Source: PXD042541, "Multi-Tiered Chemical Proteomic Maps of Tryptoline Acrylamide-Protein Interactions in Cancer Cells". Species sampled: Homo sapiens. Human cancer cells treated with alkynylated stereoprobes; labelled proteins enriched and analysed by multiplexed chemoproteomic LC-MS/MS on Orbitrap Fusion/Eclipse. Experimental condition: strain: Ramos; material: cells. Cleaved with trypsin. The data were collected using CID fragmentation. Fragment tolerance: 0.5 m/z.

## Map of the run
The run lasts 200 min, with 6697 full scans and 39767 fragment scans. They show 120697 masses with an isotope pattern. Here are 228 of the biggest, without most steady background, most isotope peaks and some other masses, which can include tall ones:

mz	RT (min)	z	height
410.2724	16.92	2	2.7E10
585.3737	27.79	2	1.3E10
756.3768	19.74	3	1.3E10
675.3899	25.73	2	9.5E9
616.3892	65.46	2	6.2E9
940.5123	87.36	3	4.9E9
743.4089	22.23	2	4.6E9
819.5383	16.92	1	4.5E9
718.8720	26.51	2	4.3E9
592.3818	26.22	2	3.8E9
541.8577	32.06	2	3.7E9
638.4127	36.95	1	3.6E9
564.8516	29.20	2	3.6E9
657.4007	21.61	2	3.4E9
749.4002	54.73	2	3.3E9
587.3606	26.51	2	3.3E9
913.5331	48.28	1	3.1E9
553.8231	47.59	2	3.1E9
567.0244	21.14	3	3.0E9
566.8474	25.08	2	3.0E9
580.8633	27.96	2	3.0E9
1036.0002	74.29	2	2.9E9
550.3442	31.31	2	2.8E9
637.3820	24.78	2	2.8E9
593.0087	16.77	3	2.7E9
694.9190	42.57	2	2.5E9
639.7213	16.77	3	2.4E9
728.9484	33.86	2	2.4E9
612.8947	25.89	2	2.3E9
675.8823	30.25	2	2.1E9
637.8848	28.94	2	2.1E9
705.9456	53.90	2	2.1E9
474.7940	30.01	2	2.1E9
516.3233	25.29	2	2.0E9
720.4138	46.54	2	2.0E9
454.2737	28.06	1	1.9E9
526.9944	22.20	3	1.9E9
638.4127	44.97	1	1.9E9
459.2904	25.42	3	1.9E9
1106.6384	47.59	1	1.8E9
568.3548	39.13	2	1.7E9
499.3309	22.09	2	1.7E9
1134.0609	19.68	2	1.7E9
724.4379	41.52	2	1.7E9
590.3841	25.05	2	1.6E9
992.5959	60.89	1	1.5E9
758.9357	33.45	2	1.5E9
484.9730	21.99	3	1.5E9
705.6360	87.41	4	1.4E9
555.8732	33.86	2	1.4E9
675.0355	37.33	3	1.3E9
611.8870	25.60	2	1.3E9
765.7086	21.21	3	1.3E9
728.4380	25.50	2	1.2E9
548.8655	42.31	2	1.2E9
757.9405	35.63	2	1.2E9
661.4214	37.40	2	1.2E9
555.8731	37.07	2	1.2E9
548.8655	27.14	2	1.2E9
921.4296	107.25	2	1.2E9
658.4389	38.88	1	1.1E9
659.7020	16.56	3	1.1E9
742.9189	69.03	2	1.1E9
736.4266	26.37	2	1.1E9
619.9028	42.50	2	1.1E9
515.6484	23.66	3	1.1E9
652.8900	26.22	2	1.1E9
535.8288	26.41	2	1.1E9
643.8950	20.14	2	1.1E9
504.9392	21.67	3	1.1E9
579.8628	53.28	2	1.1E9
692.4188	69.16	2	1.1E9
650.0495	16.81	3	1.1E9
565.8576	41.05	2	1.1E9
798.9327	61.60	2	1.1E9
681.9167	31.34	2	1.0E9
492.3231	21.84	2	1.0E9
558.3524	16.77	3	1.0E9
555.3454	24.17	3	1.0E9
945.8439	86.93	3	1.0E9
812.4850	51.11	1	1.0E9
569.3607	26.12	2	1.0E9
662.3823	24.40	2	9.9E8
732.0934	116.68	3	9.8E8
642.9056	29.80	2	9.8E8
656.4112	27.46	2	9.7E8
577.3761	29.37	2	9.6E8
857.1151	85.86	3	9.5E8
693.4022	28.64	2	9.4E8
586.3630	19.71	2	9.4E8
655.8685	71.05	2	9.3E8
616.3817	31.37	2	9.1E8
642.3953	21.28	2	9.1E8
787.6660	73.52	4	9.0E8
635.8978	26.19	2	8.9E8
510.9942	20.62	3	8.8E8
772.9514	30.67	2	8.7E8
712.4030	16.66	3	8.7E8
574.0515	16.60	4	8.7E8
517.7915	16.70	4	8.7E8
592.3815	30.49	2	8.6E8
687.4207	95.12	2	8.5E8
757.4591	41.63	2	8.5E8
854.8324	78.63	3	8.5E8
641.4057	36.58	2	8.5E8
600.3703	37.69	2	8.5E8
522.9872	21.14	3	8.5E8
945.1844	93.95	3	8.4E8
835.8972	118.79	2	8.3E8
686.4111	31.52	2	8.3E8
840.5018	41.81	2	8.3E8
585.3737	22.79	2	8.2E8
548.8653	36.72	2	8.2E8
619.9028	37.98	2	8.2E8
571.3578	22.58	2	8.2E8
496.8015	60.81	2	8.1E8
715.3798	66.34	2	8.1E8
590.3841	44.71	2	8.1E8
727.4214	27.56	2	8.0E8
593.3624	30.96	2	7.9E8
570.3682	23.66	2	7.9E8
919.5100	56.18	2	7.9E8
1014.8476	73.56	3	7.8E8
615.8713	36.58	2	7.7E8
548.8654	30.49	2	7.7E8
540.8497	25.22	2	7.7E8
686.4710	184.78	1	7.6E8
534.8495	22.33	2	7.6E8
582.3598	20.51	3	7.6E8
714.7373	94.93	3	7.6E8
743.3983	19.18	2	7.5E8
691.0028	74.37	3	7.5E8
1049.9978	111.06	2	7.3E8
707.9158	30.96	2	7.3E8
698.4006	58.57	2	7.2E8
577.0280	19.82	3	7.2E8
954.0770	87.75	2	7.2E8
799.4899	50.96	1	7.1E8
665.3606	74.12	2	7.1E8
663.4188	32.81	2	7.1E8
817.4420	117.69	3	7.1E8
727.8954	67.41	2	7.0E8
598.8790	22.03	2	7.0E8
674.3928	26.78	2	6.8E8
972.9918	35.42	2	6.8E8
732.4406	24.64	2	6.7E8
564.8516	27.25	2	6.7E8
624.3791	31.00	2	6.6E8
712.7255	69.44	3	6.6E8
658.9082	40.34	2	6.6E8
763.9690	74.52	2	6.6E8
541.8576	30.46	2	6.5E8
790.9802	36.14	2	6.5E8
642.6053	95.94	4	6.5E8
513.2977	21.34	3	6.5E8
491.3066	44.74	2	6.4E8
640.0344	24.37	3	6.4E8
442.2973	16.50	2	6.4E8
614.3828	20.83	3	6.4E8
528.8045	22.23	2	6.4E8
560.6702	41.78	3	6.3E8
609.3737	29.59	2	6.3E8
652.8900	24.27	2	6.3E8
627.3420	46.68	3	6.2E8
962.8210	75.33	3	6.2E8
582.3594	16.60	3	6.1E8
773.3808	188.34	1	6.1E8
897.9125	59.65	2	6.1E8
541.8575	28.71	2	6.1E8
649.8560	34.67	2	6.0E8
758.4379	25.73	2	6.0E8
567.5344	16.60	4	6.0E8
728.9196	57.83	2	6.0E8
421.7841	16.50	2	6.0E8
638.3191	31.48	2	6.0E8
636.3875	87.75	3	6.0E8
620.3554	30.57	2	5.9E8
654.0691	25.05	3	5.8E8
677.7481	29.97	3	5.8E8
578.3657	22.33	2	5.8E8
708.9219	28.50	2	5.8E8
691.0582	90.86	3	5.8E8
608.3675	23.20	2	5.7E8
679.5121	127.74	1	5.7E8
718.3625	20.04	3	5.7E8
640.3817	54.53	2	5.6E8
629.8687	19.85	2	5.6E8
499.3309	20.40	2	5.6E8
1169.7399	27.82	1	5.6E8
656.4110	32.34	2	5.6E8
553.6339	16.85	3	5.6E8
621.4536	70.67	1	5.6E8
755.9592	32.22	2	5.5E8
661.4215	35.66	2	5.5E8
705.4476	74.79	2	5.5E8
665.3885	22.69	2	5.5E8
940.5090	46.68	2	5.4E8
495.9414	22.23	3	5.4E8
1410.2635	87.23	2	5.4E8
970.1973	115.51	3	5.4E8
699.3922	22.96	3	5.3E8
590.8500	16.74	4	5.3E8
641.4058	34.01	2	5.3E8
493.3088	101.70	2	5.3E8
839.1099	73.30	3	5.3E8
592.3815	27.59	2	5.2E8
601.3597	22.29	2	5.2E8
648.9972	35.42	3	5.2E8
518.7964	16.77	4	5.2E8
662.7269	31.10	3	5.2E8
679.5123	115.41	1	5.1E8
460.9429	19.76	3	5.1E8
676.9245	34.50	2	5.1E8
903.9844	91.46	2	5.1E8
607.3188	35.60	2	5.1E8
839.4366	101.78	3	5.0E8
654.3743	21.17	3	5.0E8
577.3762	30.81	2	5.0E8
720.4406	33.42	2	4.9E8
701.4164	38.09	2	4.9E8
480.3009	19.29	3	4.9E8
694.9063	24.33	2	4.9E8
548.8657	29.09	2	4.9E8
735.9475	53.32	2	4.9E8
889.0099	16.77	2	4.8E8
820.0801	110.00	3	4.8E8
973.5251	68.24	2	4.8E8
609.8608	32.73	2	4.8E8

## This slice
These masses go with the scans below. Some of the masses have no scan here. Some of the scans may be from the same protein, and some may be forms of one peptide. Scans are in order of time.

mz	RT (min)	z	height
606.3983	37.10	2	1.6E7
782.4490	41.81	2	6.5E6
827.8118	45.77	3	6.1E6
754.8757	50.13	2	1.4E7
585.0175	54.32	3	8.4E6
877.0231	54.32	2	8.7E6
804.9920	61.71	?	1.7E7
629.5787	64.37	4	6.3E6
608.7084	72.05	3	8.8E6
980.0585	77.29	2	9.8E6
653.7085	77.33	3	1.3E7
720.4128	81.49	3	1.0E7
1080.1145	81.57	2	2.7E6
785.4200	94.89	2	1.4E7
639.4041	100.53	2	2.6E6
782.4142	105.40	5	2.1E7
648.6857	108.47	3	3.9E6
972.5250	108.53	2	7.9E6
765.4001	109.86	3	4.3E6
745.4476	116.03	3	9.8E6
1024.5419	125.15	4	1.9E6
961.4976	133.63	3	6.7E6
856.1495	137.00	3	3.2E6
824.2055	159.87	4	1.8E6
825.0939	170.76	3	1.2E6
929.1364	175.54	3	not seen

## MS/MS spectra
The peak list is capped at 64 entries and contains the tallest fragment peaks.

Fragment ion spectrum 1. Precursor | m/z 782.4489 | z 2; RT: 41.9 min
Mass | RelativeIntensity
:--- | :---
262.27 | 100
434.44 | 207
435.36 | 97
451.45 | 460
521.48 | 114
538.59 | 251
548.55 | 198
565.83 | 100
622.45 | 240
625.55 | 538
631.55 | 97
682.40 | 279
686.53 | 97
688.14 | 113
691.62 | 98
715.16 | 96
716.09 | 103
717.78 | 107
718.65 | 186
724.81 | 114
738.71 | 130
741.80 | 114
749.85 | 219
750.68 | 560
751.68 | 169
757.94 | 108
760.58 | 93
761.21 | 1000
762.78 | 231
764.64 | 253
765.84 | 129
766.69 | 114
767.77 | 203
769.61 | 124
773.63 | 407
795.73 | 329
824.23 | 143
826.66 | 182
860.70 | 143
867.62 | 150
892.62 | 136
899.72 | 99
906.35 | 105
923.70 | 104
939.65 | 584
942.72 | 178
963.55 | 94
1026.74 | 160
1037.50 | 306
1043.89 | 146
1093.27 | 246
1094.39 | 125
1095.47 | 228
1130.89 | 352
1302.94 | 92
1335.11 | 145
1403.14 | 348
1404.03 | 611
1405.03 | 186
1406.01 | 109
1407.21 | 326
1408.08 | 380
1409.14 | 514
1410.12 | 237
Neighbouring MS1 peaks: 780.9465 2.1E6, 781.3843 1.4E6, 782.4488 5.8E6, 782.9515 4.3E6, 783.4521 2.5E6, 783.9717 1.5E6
Proposed peptide: [+304.2071]-ESTFGISSK[+304.2071]
Match confidence: 99%
Competing matches: none
Protein: Protein PRR14L (PRR14L, Q5THK1)
Labelled peaks: b1 434.44 | y1 451.45 | b2 521.48 | y2 538.59 | b3 622.45 | y3 625.55 | y4 738.71 | b4 769.61 | prec-H2O 2+ 773.63 | y5 795.73 | b5 826.66 | b6 939.65 | y6 942.72 | b7 1026.74 | y7 1043.89 | y8 1130.89

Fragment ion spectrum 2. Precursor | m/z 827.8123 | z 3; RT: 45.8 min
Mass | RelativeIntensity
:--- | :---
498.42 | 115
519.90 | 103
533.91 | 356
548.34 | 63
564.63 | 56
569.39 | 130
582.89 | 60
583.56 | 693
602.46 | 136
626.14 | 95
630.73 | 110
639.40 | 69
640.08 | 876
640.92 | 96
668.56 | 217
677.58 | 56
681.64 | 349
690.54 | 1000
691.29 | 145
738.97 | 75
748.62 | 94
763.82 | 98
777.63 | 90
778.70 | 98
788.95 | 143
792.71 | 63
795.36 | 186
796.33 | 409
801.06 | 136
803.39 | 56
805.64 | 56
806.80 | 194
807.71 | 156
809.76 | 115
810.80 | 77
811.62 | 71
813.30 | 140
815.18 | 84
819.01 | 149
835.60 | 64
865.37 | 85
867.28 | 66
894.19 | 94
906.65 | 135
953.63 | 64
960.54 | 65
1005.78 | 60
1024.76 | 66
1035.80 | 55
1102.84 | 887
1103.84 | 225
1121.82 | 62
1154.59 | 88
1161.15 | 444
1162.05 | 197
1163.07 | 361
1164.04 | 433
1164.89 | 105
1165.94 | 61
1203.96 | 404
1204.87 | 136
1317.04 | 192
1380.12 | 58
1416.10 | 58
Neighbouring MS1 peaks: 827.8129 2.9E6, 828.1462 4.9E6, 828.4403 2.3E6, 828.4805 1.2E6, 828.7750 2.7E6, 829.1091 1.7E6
Proposed peptide: [+304.2071]-EK[+304.2071]EAVITPVASATQSVSR
Match confidence: 99%
Competing matches: none
Protein: Retinoblastoma-like protein 1 (RBL1, P28749)
Labelled peaks: b3 2+ 498.42 | b4 2+ 533.91 | b5 2+ 583.56 | y12 2+ 602.46 | b6 2+ 640.08 | y6 677.58 | b7 2+ 690.54 | y7 748.62 | b9 2+ 788.95 | y8 835.60 | y9 906.65 | y10 1005.78 | y17 2+ 1024.76 | y11 1102.84 | y11 iso1 1103.84 | b17 2+ 1154.59 | y12 1203.96 | y12 iso1 1204.87 | y13 1317.04 | b7 1380.12 | y14 1416.10

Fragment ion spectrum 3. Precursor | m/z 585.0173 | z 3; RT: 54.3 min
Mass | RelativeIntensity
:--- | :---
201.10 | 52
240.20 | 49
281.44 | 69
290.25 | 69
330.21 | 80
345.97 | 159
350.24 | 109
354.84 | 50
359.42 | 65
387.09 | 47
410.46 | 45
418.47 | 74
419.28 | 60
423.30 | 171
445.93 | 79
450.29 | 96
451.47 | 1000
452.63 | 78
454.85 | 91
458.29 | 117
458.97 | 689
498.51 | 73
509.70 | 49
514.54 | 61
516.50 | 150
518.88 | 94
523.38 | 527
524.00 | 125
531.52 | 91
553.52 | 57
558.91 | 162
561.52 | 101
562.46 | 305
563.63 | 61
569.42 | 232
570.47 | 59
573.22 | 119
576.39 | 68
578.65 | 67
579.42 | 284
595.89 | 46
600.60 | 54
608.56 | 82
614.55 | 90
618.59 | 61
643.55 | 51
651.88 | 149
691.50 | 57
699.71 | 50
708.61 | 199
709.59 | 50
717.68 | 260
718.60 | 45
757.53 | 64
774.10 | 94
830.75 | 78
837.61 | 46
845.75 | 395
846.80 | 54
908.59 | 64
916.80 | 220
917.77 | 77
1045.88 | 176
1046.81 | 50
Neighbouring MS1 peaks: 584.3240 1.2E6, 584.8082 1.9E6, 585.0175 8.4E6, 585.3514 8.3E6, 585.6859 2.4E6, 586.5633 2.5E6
Proposed peptide: [+304.2071]-ILSVQAEEQK[+304.2071]
Match confidence: 99%
Competing matches: none
Protein: Myc proto-oncogene protein (MYC, P01106)
Labelled peaks: b1 418.47 | b5 2+ 423.30 | y1 451.47 | y1 iso1 452.63 | y5 2+ 454.85 | b6 2+ 458.97 | y6 2+ 518.88 | b7 2+ 523.38 | b2 531.52 | y2-H2O 561.52 | y2-NH3 562.46 | y2-NH3 iso1 563.63 | b3-H2O 600.60 | b3 618.59 | b9 2+ 651.88 | b4-H2O 699.71 | y3 708.61 | y3 iso1 709.59 | b4 717.68 | b4 iso1 718.60 | y4 837.61 | b5 845.75 | b5 iso1 846.80 | y5 908.59 | b6 916.80 | b6 iso1 917.77 | b7 1045.88 | b7 iso1 1046.81

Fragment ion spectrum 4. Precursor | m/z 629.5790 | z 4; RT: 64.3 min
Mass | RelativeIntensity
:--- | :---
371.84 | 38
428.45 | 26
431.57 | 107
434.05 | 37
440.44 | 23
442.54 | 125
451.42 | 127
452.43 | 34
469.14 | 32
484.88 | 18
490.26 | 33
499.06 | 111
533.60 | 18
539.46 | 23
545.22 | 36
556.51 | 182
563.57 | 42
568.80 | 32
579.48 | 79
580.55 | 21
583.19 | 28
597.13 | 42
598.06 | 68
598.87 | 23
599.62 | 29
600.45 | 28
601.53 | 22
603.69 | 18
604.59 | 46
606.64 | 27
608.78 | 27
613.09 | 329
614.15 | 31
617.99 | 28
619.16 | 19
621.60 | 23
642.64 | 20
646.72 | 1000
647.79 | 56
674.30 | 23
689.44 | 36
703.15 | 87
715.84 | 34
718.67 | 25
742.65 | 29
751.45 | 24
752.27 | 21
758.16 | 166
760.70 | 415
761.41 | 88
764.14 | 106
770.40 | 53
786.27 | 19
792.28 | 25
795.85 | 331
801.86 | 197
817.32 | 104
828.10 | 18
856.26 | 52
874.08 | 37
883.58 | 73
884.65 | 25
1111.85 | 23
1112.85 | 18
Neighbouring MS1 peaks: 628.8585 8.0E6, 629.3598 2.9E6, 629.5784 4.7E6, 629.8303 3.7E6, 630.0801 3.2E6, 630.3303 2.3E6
Proposed peptide: SHNNFVAILDLPEGEHQYK[+304.2071]
Match confidence: 99%
Competing matches: none
Protein: 5'-AMP-activated protein kinase subunit beta-1 (PRKAB1, Q9Y478)
Labelled peaks: b8 2+ 442.54 | y1 451.42 | y1 iso1 452.43 | b9 2+ 499.06 | b10 2+ 556.51 | b11 2+ 613.09 | y8 2+ 646.72 | y9 2+ 703.15 | y3 742.65 | y10 2+ 760.70 | b7 770.40 | y11 2+ 817.32 | b8 883.58 | b8 iso1 884.65

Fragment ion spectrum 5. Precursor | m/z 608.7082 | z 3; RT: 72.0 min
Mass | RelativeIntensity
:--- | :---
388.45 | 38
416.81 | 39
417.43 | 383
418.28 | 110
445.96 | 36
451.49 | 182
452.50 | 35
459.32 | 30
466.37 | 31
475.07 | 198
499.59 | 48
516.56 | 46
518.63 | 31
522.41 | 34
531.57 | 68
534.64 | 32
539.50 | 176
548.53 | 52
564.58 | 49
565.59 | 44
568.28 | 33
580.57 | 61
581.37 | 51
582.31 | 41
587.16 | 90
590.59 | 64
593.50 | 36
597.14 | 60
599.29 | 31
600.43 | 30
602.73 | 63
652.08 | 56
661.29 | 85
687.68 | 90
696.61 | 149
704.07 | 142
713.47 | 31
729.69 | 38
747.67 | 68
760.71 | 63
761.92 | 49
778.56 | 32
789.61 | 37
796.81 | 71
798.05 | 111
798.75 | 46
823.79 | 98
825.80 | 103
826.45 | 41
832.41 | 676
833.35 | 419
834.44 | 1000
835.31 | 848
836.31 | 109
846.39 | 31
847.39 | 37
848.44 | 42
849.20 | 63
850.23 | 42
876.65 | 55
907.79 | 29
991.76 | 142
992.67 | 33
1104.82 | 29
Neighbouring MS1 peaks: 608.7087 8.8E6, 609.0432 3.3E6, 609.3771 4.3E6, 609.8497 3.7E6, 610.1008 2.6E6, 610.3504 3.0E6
Proposed peptide: [+304.2071]-LISEEDLLRK[+304.2071]
Match confidence: 98%
Competing matches: none
Protein: Myc proto-oncogene protein (MYC, P01106)
Labelled peaks: y4 2+ 417.43 | y1 451.49 | y1 iso1 452.50 | y5 2+ 475.07 | b2 531.57 | y6 2+ 539.50 | b9 2+ 687.68 | y9 2+ 704.07 | b4 747.67 | b5 876.65 | b6 991.76 | b6 iso1 992.67 | b7 1104.82

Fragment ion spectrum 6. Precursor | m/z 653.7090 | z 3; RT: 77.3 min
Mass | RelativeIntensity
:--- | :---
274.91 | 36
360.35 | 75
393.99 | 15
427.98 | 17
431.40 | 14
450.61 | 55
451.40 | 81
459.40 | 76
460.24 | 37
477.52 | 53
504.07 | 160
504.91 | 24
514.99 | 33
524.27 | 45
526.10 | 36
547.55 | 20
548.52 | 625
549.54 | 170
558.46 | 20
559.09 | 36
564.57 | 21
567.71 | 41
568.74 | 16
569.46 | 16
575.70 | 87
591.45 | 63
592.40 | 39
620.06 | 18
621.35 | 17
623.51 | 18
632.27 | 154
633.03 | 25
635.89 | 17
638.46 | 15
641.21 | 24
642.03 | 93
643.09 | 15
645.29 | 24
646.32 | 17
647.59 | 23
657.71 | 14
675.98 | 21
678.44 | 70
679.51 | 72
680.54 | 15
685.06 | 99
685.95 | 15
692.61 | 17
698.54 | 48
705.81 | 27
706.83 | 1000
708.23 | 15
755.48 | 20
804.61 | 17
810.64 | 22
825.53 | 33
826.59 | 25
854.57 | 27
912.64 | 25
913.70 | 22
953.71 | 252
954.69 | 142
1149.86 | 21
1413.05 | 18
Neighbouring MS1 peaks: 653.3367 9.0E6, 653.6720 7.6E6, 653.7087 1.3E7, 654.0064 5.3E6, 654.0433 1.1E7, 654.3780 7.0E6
Proposed peptide: [+304.2071]-YQEEVPVYVPK[+304.2071]
Match confidence: 99%
Competing matches: none
Protein: Centromere/kinetochore protein zw10 homolog (ZW10, O43264)
Labelled peaks: y2 2+ 274.91 | y1 451.40 | b5 2+ 477.52 | y6 2+ 504.07 | b6 2+ 526.10 | y2 548.52 | y2 iso1 549.54 | b7 2+ 575.70 | y3 647.59 | b9 2+ 706.83 | y4 810.64 | b4 854.57 | b5 953.71 | b5 iso1 954.69 | b7 1149.86

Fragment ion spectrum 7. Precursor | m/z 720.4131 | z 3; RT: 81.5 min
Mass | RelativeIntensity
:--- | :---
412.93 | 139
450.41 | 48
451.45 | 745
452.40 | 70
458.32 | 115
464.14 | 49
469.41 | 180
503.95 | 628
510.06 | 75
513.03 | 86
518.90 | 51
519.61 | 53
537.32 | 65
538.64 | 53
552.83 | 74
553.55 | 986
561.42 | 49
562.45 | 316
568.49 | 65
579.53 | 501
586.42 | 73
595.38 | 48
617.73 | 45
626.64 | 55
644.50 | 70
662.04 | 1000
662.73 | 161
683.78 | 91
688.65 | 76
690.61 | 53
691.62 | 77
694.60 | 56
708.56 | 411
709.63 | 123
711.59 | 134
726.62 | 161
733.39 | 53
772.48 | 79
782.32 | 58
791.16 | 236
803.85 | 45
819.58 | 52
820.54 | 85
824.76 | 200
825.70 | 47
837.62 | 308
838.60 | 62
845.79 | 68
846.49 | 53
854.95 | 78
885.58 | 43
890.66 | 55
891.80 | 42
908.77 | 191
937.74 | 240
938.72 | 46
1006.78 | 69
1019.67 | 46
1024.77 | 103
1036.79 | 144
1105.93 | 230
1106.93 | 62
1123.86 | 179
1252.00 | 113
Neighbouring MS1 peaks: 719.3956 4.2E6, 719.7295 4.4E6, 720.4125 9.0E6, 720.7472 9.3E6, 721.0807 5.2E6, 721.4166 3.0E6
Against scan 3, the neutral mass is about 406.19 Da heavier. Shared peaks include scan 3's y1, y3, y4, y5 and y6 2+. Shifted by that mass: scan 3's b1 to 824.76 (b5 here), b2 to 937.74 (b6 here), b3 to 1024.77 (b7 here), b4 to 1123.86 (b8 here), b5 to 1252.00 (b9 here).
Proposed peptide: [+304.2071]-ATAYILSVQAEEQK[+304.2071]
Match confidence: 99%
Competing matches: none
Protein: Myc proto-oncogene protein (MYC, P01106)
Labelled peaks: b5 2+ 412.93 | y1 451.45 | y1 iso1 452.40 | b6 2+ 469.41 | b7-H2O 2+ 503.95 | b7 2+ 513.03 | y6 2+ 518.90 | b8-H2O 2+ 553.55 | b8 2+ 562.45 | y7 2+ 568.49 | y2 579.53 | b9 2+ 626.64 | b10 2+ 662.04 | y3-H2O 690.61 | y3 708.56 | y3 iso1 709.63 | b4 711.59 | b11 2+ 726.62 | b12 2+ 791.16 | y4-H2O 819.58 | y4-NH3 820.54 | b5 824.76 | b5 iso1 825.70 | y4 837.62 | y4 iso1 838.60 | y5-H2O 890.66 | y5 908.77 | b6 937.74 | b6 iso1 938.72 | b7-H2O 1006.78 | y6-NH3 1019.67 | b7 1024.77 | y6 1036.79 | b8 1123.86 | b9 1252.00

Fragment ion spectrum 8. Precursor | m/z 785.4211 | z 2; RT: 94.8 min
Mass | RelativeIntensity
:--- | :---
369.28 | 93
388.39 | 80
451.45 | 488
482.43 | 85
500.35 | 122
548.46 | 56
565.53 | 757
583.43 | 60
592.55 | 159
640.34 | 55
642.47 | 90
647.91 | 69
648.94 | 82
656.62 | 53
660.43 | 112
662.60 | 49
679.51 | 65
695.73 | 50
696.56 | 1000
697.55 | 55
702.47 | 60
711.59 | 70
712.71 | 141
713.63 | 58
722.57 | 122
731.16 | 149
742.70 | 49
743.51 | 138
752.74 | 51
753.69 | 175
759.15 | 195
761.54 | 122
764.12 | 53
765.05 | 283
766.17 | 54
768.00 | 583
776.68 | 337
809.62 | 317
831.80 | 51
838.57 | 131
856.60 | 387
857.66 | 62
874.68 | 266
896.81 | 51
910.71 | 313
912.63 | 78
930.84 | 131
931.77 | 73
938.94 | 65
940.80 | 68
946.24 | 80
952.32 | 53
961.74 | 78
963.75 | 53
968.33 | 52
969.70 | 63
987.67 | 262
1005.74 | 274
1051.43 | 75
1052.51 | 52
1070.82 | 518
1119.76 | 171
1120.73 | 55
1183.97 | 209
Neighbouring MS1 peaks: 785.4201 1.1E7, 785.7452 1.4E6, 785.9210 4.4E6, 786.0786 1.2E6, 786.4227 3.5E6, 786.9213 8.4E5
Proposed peptide: unidentified

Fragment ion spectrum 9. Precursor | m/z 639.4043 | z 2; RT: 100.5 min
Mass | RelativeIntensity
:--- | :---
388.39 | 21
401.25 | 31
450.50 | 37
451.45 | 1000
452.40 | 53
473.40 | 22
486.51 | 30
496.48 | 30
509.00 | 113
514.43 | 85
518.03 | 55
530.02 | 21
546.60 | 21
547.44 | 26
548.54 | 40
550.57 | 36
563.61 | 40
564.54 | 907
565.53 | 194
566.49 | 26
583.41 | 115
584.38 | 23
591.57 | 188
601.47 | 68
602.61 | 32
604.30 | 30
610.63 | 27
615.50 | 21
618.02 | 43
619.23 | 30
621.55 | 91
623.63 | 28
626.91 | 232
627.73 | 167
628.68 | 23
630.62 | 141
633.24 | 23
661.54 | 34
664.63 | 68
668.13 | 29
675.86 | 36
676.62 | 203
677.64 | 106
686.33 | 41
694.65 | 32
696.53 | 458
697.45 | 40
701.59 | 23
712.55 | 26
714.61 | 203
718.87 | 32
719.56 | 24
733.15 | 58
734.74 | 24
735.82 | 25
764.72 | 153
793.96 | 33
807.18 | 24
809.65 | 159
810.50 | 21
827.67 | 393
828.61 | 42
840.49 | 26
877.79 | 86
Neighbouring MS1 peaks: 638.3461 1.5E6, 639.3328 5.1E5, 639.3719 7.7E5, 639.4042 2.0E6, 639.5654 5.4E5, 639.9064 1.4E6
Proposed peptide: DSVVLSLLK[+304.2071]
Match confidence: 95%
Competing matches: none
Protein: Centromere/kinetochore protein zw10 homolog (ZW10, O43264)
Labelled peaks: b4 401.25 | y1 451.45 | y1 iso1 452.40 | b5-H2O 496.48 | b5 514.43 | y2 564.54 | y2 iso1 565.53 | b6-H2O 583.41 | b6-H2O iso1 584.38 | b6 601.47 | b6 iso1 602.61 | prec-H2O 2+ 630.62 | y3 677.64 | b7-H2O 696.53 | b7-H2O iso1 697.45 | b7 714.61 | y4 764.72 | b8-H2O 809.65 | b8-H2O iso1 810.50 | b8 827.67 | b8 iso1 828.61 | y5 877.79

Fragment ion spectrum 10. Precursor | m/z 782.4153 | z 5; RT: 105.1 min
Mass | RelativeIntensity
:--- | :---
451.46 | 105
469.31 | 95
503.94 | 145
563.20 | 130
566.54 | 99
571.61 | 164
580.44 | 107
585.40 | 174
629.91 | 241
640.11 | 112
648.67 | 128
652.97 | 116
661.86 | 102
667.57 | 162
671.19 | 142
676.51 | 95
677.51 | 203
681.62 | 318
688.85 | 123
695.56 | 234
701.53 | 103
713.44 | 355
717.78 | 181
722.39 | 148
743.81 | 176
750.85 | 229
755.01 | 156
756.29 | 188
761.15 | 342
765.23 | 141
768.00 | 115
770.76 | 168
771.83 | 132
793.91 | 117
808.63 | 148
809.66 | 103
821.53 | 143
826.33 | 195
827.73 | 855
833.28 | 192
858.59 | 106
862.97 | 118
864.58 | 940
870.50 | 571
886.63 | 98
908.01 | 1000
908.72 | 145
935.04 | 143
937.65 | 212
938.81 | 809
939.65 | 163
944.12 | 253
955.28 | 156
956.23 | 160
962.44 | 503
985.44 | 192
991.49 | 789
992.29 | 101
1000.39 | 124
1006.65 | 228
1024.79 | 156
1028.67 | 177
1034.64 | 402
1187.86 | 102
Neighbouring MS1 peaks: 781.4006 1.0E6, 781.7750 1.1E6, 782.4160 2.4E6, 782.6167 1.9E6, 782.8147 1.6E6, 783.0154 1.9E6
Proposed peptide: [+304.2071]-DTSSLESYLQTELHLYTEQSHK[+304.2071]EEK[+304.2071]
Match confidence: 99%
Competing matches: none
Protein: Centromere/kinetochore protein zw10 homolog (ZW10, O43264)
Labelled peaks: y1 451.46 | y2 580.44 | y5 2+ 640.11 | y12 3+ 713.44 | b5 808.63 | y15 3+ 827.73 | y16 3+ 870.50 | b13 2+ 886.63 | y17 3+ 908.01 | b6 937.65 | b14 2+ 955.28 | y18 3+ 962.44 | y19 3+ 991.49 | y20 3+ 1034.64

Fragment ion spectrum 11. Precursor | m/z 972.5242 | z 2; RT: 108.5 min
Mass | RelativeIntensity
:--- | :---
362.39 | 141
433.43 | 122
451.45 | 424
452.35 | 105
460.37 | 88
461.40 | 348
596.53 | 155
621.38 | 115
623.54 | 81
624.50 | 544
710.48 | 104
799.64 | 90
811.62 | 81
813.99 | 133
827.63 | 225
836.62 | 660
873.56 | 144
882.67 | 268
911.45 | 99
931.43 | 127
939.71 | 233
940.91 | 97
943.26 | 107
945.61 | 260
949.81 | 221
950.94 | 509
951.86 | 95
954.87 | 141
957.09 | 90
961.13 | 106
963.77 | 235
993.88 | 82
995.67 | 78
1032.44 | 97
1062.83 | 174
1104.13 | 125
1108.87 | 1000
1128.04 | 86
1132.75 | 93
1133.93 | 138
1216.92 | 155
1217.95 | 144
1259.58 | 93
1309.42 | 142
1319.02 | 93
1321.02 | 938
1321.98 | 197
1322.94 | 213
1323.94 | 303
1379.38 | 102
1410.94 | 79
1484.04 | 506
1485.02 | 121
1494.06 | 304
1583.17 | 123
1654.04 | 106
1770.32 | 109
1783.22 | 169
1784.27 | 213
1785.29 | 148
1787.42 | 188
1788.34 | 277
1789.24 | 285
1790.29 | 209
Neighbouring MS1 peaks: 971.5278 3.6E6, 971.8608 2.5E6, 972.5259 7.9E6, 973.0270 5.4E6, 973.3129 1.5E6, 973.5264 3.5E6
Proposed peptide: [+304.2071]-GVYPDLLATSGDYLR
Match confidence: 99%
Competing matches: none
Protein: DDB1- and CUL4-associated factor 7 (DCAF7, P61962)
Labelled peaks: b1 362.39 | a2 or y3-H2O 433.43 | y3 451.45 | y3 iso1 452.35 | b2 461.40 | a3 596.53 | y5 623.54 | b3 624.50 | y6 710.48 | y7 811.62 | b5 836.62 | y8 882.67 | b6 949.81 | prec-H2O 2+ 963.77 | y9 995.67 | b7 1062.83 | y10 1108.87 | b8 1133.93 | b9-H2O 1216.92 | b9-H2O iso1 1217.95 | y12 1321.02 | y13 1484.04 | y13 iso1 1485.02 | b12 1494.06 | y14 1583.17 | b14 1770.32

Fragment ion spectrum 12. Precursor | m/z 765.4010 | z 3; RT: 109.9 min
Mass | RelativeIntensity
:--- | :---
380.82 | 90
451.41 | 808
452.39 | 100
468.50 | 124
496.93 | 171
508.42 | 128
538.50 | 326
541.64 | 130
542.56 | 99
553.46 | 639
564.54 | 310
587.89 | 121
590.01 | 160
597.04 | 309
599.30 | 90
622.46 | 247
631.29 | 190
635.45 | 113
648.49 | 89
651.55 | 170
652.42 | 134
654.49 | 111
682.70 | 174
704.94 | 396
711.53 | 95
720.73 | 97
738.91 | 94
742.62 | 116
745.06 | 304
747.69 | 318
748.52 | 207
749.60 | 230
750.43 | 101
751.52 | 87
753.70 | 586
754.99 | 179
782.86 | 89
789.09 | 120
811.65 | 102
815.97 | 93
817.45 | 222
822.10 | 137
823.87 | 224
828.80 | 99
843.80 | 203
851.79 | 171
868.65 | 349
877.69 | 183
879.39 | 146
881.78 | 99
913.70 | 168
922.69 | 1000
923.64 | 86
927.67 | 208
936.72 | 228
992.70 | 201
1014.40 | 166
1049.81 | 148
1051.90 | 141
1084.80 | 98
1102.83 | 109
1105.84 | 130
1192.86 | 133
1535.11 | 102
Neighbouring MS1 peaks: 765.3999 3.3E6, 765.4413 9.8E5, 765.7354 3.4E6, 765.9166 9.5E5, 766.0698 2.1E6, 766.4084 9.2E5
Proposed peptide: [+304.2071]-GEC[+57.0215]LLDLSSFTDNSK[+304.2071]
Match confidence: 99%
Competing matches: none
Protein: Retinoblastoma-like protein 1 (RBL1, P28749)
Labelled peaks: y1 451.41 | y1 iso1 452.39 | y6 2+ 508.42 | y2 538.50 | b7 2+ 553.46 | b8 2+ 597.04 | b3 651.55 | b10-H2O 2+ 704.94 | y4-H2O 749.60 | y4-H2O iso1 750.43 | b12 2+ 822.10 | y5 868.65 | b5 877.69 | b13 2+ 879.39 | b14-H2O 2+ 913.70 | b14 2+ 922.69 | b6 992.70 | y7 1102.83 | b7 1105.84 | b8 1192.86

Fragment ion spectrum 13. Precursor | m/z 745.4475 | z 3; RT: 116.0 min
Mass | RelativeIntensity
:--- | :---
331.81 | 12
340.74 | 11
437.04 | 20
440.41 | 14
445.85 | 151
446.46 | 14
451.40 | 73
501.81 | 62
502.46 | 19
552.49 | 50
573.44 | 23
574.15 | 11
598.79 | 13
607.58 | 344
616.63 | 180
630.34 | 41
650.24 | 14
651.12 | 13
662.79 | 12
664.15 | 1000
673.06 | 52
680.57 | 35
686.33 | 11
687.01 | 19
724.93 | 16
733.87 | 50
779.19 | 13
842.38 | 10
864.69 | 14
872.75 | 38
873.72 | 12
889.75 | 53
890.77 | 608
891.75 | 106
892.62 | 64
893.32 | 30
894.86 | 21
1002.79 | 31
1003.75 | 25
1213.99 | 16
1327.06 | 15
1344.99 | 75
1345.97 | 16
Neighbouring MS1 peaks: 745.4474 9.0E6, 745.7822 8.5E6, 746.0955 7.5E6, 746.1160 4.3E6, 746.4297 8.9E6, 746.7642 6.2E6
Proposed peptide: [+304.2071]-ADVIADIQTIPIQTK[+304.2071]
Match confidence: 99%
Competing matches: none
Protein: Protein PRR14L (PRR14L, Q5THK1)
Labelled peaks: y1 451.40 | b7 2+ 501.81 | y2 552.49 | b9-H2O 2+ 607.58 | b9 2+ 616.63 | b10-H2O 2+ 664.15 | b10 2+ 673.06 | y3 680.57 | b6 889.75 | y5 890.77 | y5 iso1 891.75 | b7 1002.79 | b10 1344.99

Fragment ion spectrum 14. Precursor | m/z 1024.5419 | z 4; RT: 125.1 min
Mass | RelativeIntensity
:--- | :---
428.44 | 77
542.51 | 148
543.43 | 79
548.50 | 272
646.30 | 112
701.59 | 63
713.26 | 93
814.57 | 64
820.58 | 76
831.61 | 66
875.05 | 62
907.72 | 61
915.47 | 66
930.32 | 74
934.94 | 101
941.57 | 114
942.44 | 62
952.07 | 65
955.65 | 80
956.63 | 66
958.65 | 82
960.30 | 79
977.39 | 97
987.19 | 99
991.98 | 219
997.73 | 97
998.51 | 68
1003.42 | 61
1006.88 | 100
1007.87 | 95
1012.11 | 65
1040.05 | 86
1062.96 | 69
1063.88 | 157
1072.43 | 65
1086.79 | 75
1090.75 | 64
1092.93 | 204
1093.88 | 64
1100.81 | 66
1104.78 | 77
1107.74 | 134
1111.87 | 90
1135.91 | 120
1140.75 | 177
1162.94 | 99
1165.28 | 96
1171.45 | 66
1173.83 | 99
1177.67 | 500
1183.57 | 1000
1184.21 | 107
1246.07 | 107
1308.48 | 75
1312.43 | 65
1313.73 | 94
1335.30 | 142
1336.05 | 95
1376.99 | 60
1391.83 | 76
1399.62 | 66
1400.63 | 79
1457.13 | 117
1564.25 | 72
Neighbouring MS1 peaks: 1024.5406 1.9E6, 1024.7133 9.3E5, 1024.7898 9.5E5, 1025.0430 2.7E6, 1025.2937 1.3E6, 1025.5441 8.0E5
Proposed peptide: [+304.2071]-RIEEFLAQFQSLDAETK[+304.2071]EEEDASGSQPK[+304.2071]
Match confidence: 99%
Competing matches: none
Protein: Isoform 2 of Origin recognition complex subunit 3 (ORC3, Q9UBD5-2)
Labelled peaks: y2 548.50 | b8 2+ 646.30 | b4-H2O 814.57 | y5 820.58 | b13 2+ 941.57 | b19 3+ 958.65 | b14 2+ 977.39 | b22 3+ or y14-NH3 2+ 1063.88 | b23 3+ or b6 1092.93 | y15 2+ 1107.74 | b24 3+ 1111.87 | b25 3+ 1140.75 | y16 2+ 1165.28 | b26-H2O 3+ or b26-NH3 3+ 1177.67 | b26 3+ 1183.57 | b17 2+ 1308.48

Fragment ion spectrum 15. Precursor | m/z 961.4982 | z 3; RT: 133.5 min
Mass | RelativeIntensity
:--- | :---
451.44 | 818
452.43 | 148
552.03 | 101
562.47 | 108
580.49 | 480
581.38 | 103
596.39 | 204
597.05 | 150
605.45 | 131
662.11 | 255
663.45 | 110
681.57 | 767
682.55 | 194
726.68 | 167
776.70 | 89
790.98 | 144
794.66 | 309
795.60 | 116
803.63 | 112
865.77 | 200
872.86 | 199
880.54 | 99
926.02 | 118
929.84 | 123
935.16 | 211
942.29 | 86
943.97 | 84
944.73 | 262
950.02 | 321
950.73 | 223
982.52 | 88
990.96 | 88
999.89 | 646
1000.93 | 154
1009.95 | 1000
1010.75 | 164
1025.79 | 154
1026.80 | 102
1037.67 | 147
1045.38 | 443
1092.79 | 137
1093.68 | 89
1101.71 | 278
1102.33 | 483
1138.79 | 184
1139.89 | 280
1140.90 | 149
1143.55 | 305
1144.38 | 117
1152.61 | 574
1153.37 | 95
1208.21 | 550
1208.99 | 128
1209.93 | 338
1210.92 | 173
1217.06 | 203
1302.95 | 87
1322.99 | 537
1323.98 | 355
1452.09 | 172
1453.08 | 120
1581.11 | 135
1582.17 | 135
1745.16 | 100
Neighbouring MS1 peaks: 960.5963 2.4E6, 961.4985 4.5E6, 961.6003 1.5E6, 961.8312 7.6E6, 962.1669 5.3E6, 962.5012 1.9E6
Proposed peptide: [+304.2071]-QLQEFSTAIEEYNC[+57.0215]ALTEK[+304.2071]
Match confidence: 99%
Competing matches: none
Protein: Centromere/kinetochore protein zw10 homolog (ZW10, O43264)
Labelled peaks: y1 451.44 | y1 iso1 452.43 | y2-H2O 562.47 | y2 580.49 | y2 iso1 581.38 | b9 2+ 662.11 | y3 681.57 | y3 iso1 682.55 | b10 2+ 726.68 | y4-H2O 776.70 | b11 2+ 790.98 | y4 794.66 | y4 iso1 795.60 | b4 803.63 | y5 865.77 | b12 2+ 872.86 | b13 2+ 929.84 | b5 950.73 | b14 2+ 1009.95 | y6 1025.79 | y6 iso1 1026.80 | b6 1037.67 | b15 2+ 1045.38 | b16-H2O 2+ 1092.79 | b16 2+ 1101.71 | b7 1138.79 | y7 1139.89 | y7 iso1 1140.90 | b17-H2O 2+ 1143.55 | b8 1209.93 | b8 iso1 1210.92 | b18 2+ or y18-H2O 2+ 1217.06 | y8 1302.95 | b9 1322.99 | b9 iso1 1323.98 | b10 1452.09 | b10 iso1 1453.08 | b11 1581.11 | b11 iso1 1582.17 | y12 1745.16

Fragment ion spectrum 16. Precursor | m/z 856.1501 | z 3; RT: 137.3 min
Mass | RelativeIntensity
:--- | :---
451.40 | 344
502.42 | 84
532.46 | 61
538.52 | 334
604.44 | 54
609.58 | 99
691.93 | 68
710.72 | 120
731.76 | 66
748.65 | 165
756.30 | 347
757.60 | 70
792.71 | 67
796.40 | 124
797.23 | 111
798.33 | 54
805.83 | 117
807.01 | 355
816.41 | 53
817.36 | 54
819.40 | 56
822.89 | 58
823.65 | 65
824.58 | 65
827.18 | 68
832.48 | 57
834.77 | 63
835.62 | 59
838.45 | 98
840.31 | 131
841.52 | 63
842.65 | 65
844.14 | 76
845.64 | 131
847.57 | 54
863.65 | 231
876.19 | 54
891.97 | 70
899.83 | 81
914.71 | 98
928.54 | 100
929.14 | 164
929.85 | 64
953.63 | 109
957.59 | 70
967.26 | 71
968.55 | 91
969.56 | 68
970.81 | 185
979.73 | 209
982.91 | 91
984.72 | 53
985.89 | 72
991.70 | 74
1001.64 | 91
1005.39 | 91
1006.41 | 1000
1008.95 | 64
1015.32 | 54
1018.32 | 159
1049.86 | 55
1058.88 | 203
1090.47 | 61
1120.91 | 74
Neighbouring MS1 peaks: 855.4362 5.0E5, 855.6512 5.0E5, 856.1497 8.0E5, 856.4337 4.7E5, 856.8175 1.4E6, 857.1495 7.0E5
Proposed peptide: [+304.2071]-VEAPPSEVADTLVIMTASK[+304.2071]
Match confidence: 90%
Competing matches: none
Protein: Isoform 4 of Microtubule-associated protein 4 (MAP4, P27816-4)
Labelled peaks: y1 451.40 | y2 538.52 | b3 604.44 | y3 609.58 | y4 710.72 | b12-H2O 2+ 748.65 | b12 2+ 757.60 | b13 2+ 807.01 | y5-H2O 823.65 | y5-NH3 824.58 | b14 2+ 863.65 | b15 2+ 929.14 | b16-H2O 2+ 970.81 | b16 2+ 979.73 | b17-H2O 2+ 1006.41 | b17 2+ 1015.32 | b18 2+ 1058.88

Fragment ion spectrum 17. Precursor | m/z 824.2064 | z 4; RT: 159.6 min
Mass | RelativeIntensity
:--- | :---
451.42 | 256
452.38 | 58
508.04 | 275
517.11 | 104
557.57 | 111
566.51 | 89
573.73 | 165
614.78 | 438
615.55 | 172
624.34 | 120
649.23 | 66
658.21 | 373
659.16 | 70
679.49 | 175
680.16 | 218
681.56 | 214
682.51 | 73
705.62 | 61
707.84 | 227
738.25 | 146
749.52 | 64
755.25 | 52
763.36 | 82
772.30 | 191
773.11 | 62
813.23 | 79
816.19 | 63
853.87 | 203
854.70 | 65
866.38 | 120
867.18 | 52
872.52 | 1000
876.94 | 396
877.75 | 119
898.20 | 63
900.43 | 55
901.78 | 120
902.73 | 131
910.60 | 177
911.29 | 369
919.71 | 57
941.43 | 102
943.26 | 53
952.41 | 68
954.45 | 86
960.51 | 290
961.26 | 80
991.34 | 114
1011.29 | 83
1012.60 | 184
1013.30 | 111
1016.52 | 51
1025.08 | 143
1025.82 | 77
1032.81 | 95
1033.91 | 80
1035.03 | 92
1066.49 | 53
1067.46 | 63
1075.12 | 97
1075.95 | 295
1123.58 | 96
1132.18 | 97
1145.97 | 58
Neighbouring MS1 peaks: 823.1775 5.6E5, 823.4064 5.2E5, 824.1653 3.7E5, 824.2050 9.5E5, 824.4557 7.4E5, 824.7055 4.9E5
Proposed peptide: [+304.2071]-GDDILTILTEVNYEVSNK[+304.2071]DDK[+304.2071]
Match confidence: 99%
Competing matches: none
Protein: Caspase-8 (CASP8, Q14790)
Labelled peaks: y1 451.42 | y1 iso1 452.38 | y4 2+ 557.57 | y2 566.51 | y6 2+ 658.21 | b10-H2O 2+ 679.49 | y3 681.56 | y3 iso1 682.51 | b11 2+ 738.25 | b13 2+ 876.94 | y10 2+ 910.60 | y11 2+ 960.51 | y13 2+ 1075.12

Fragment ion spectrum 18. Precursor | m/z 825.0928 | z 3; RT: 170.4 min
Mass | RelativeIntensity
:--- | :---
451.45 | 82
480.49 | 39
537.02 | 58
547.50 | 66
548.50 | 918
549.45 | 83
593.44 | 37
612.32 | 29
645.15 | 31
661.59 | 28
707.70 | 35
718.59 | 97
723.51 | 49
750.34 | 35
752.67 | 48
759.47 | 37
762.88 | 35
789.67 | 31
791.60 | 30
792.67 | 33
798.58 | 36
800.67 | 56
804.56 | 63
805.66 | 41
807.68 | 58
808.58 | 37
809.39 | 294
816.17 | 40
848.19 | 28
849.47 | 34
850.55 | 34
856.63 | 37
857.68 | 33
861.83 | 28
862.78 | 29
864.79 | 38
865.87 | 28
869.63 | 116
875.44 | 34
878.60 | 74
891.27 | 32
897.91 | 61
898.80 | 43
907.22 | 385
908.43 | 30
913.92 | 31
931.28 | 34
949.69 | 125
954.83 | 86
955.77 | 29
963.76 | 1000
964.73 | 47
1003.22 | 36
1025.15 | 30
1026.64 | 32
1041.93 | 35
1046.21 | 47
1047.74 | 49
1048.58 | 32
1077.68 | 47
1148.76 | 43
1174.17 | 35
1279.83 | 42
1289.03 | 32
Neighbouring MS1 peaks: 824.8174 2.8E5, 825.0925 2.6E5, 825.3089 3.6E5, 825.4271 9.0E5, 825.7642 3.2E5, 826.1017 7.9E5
Proposed peptide: NSEVYQEVQAMFDTLGIPK[+304.2071]
Match confidence: 99%
Competing matches: none
Protein: Protein FAM98B (FAM98B, Q52LJ0)
Labelled peaks: y1 451.45 | y2 548.50 | y2 iso1 549.45 | b5 593.44 | y3 661.59 | y4 718.59 | b7 850.55 | b15-H2O 2+ 869.63 | b16 2+ 907.22 | b8 949.69 | b17-H2O 2+ 954.83 | b17 2+ 963.76 | y7 1047.74 | y7 iso1 1048.58 | b9 1077.68 | b10 1148.76 | b11 1279.83

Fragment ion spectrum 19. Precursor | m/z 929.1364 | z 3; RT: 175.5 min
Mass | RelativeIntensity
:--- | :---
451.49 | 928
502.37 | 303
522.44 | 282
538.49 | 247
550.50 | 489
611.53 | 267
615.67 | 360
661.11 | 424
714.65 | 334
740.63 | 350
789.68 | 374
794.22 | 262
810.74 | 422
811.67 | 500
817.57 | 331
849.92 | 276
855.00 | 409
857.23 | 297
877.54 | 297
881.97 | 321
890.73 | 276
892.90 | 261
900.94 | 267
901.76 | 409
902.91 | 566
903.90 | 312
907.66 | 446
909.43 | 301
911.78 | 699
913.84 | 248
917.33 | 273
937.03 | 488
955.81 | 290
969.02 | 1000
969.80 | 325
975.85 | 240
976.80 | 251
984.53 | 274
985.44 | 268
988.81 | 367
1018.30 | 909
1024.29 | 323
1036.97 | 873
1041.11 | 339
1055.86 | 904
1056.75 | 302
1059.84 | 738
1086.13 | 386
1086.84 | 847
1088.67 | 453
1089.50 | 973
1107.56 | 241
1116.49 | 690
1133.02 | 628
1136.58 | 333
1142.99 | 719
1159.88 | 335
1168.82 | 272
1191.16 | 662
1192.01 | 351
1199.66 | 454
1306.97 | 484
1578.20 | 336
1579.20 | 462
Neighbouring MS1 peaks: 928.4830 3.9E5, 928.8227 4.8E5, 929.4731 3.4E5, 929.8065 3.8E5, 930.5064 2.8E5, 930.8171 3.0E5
Proposed peptide: [+304.2071]-QDPNYLATMAMDGMEVVILDVR
Match confidence: 60%
Competing matches: none of these 40%
Protein: DDB1- and CUL4-associated factor 7 (DCAF7, P61962), if the peptide is right
Labelled peaks: y4 502.37 | y6 714.65 | b13 2+ 857.23 | b14-H2O 2+ or b14-NH3 2+ 913.84 | b16 2+ 1036.97 | b17 2+ 1086.13 | b18 2+ 1142.99

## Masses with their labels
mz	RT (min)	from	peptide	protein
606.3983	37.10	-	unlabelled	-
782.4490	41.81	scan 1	[+304.2071]-ESTFGISSK[+304.2071]	PRR14L
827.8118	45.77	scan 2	[+304.2071]-EK[+304.2071]EAVITPVASATQSVSR	RBL1
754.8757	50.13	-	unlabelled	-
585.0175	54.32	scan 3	[+304.2071]-ILSVQAEEQK[+304.2071]	MYC
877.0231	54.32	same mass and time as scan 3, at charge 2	[+304.2071]-ILSVQAEEQK[+304.2071]	MYC
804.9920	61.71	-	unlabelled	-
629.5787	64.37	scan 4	SHNNFVAILDLPEGEHQYK[+304.2071]	PRKAB1
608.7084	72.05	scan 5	[+304.2071]-LISEEDLLRK[+304.2071]	MYC
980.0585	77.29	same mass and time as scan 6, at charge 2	[+304.2071]-YQEEVPVYVPK[+304.2071]	ZW10
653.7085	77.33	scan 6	[+304.2071]-YQEEVPVYVPK[+304.2071]	ZW10
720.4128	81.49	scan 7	[+304.2071]-ATAYILSVQAEEQK[+304.2071]	MYC
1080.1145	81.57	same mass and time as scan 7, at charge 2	[+304.2071]-ATAYILSVQAEEQK[+304.2071]	MYC
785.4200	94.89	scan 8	unlabelled	-
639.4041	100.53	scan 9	DSVVLSLLK[+304.2071]	ZW10
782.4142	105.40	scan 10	[+304.2071]-DTSSLESYLQTELHLYTEQSHK[+304.2071]EEK[+304.2071]	ZW10
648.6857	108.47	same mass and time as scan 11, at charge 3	[+304.2071]-GVYPDLLATSGDYLR	DCAF7
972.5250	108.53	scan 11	[+304.2071]-GVYPDLLATSGDYLR	DCAF7
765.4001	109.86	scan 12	[+304.2071]-GEC[+57.0215]LLDLSSFTDNSK[+304.2071]	RBL1
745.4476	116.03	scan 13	[+304.2071]-ADVIADIQTIPIQTK[+304.2071]	PRR14L
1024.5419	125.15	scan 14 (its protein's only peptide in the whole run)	[+304.2071]-RIEEFLAQFQSLDAETK[+304.2071]EEEDASGSQPK[+304.2071]	ORC3 (rests on one peptide)
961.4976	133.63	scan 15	[+304.2071]-QLQEFSTAIEEYNC[+57.0215]ALTEK[+304.2071]	ZW10
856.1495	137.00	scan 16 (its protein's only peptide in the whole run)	[+304.2071]-VEAPPSEVADTLVIMTASK[+304.2071]	MAP4 (rests on one peptide)
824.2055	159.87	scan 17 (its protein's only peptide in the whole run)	[+304.2071]-GDDILTILTEVNYEVSNK[+304.2071]DDK[+304.2071]	CASP8 (rests on one peptide)
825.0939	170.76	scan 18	NSEVYQEVQAMFDTLGIPK[+304.2071]	FAM98B
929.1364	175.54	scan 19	[+304.2071]-QDPNYLATMAMDGMEVVILDVR (uncertain)	DCAF7, if the peptide is right

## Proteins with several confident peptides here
- Scans 1 and 13: 2 peptides of Protein PRR14L (PRR14L, Q5THK1). These scans cover residues 698-712 and 1211-1219 of its 2151 residues.
- Scans 2 and 12: 2 peptides of Retinoblastoma-like protein 1 (RBL1, P28749). These scans cover residues 286-300 and 379-396 of its 1068 residues.
- Scans 3, 5 and 7: 3 peptides of Myc proto-oncogene protein (MYC, P01106). These scans cover residues 414-437 of its 454 residues.
- Scans 6, 9, 10 and 15: 4 peptides of Centromere/kinetochore protein zw10 homolog (ZW10, O43264). These scans cover residues 102-129, 194-218 and 709-719 of its 779 residues.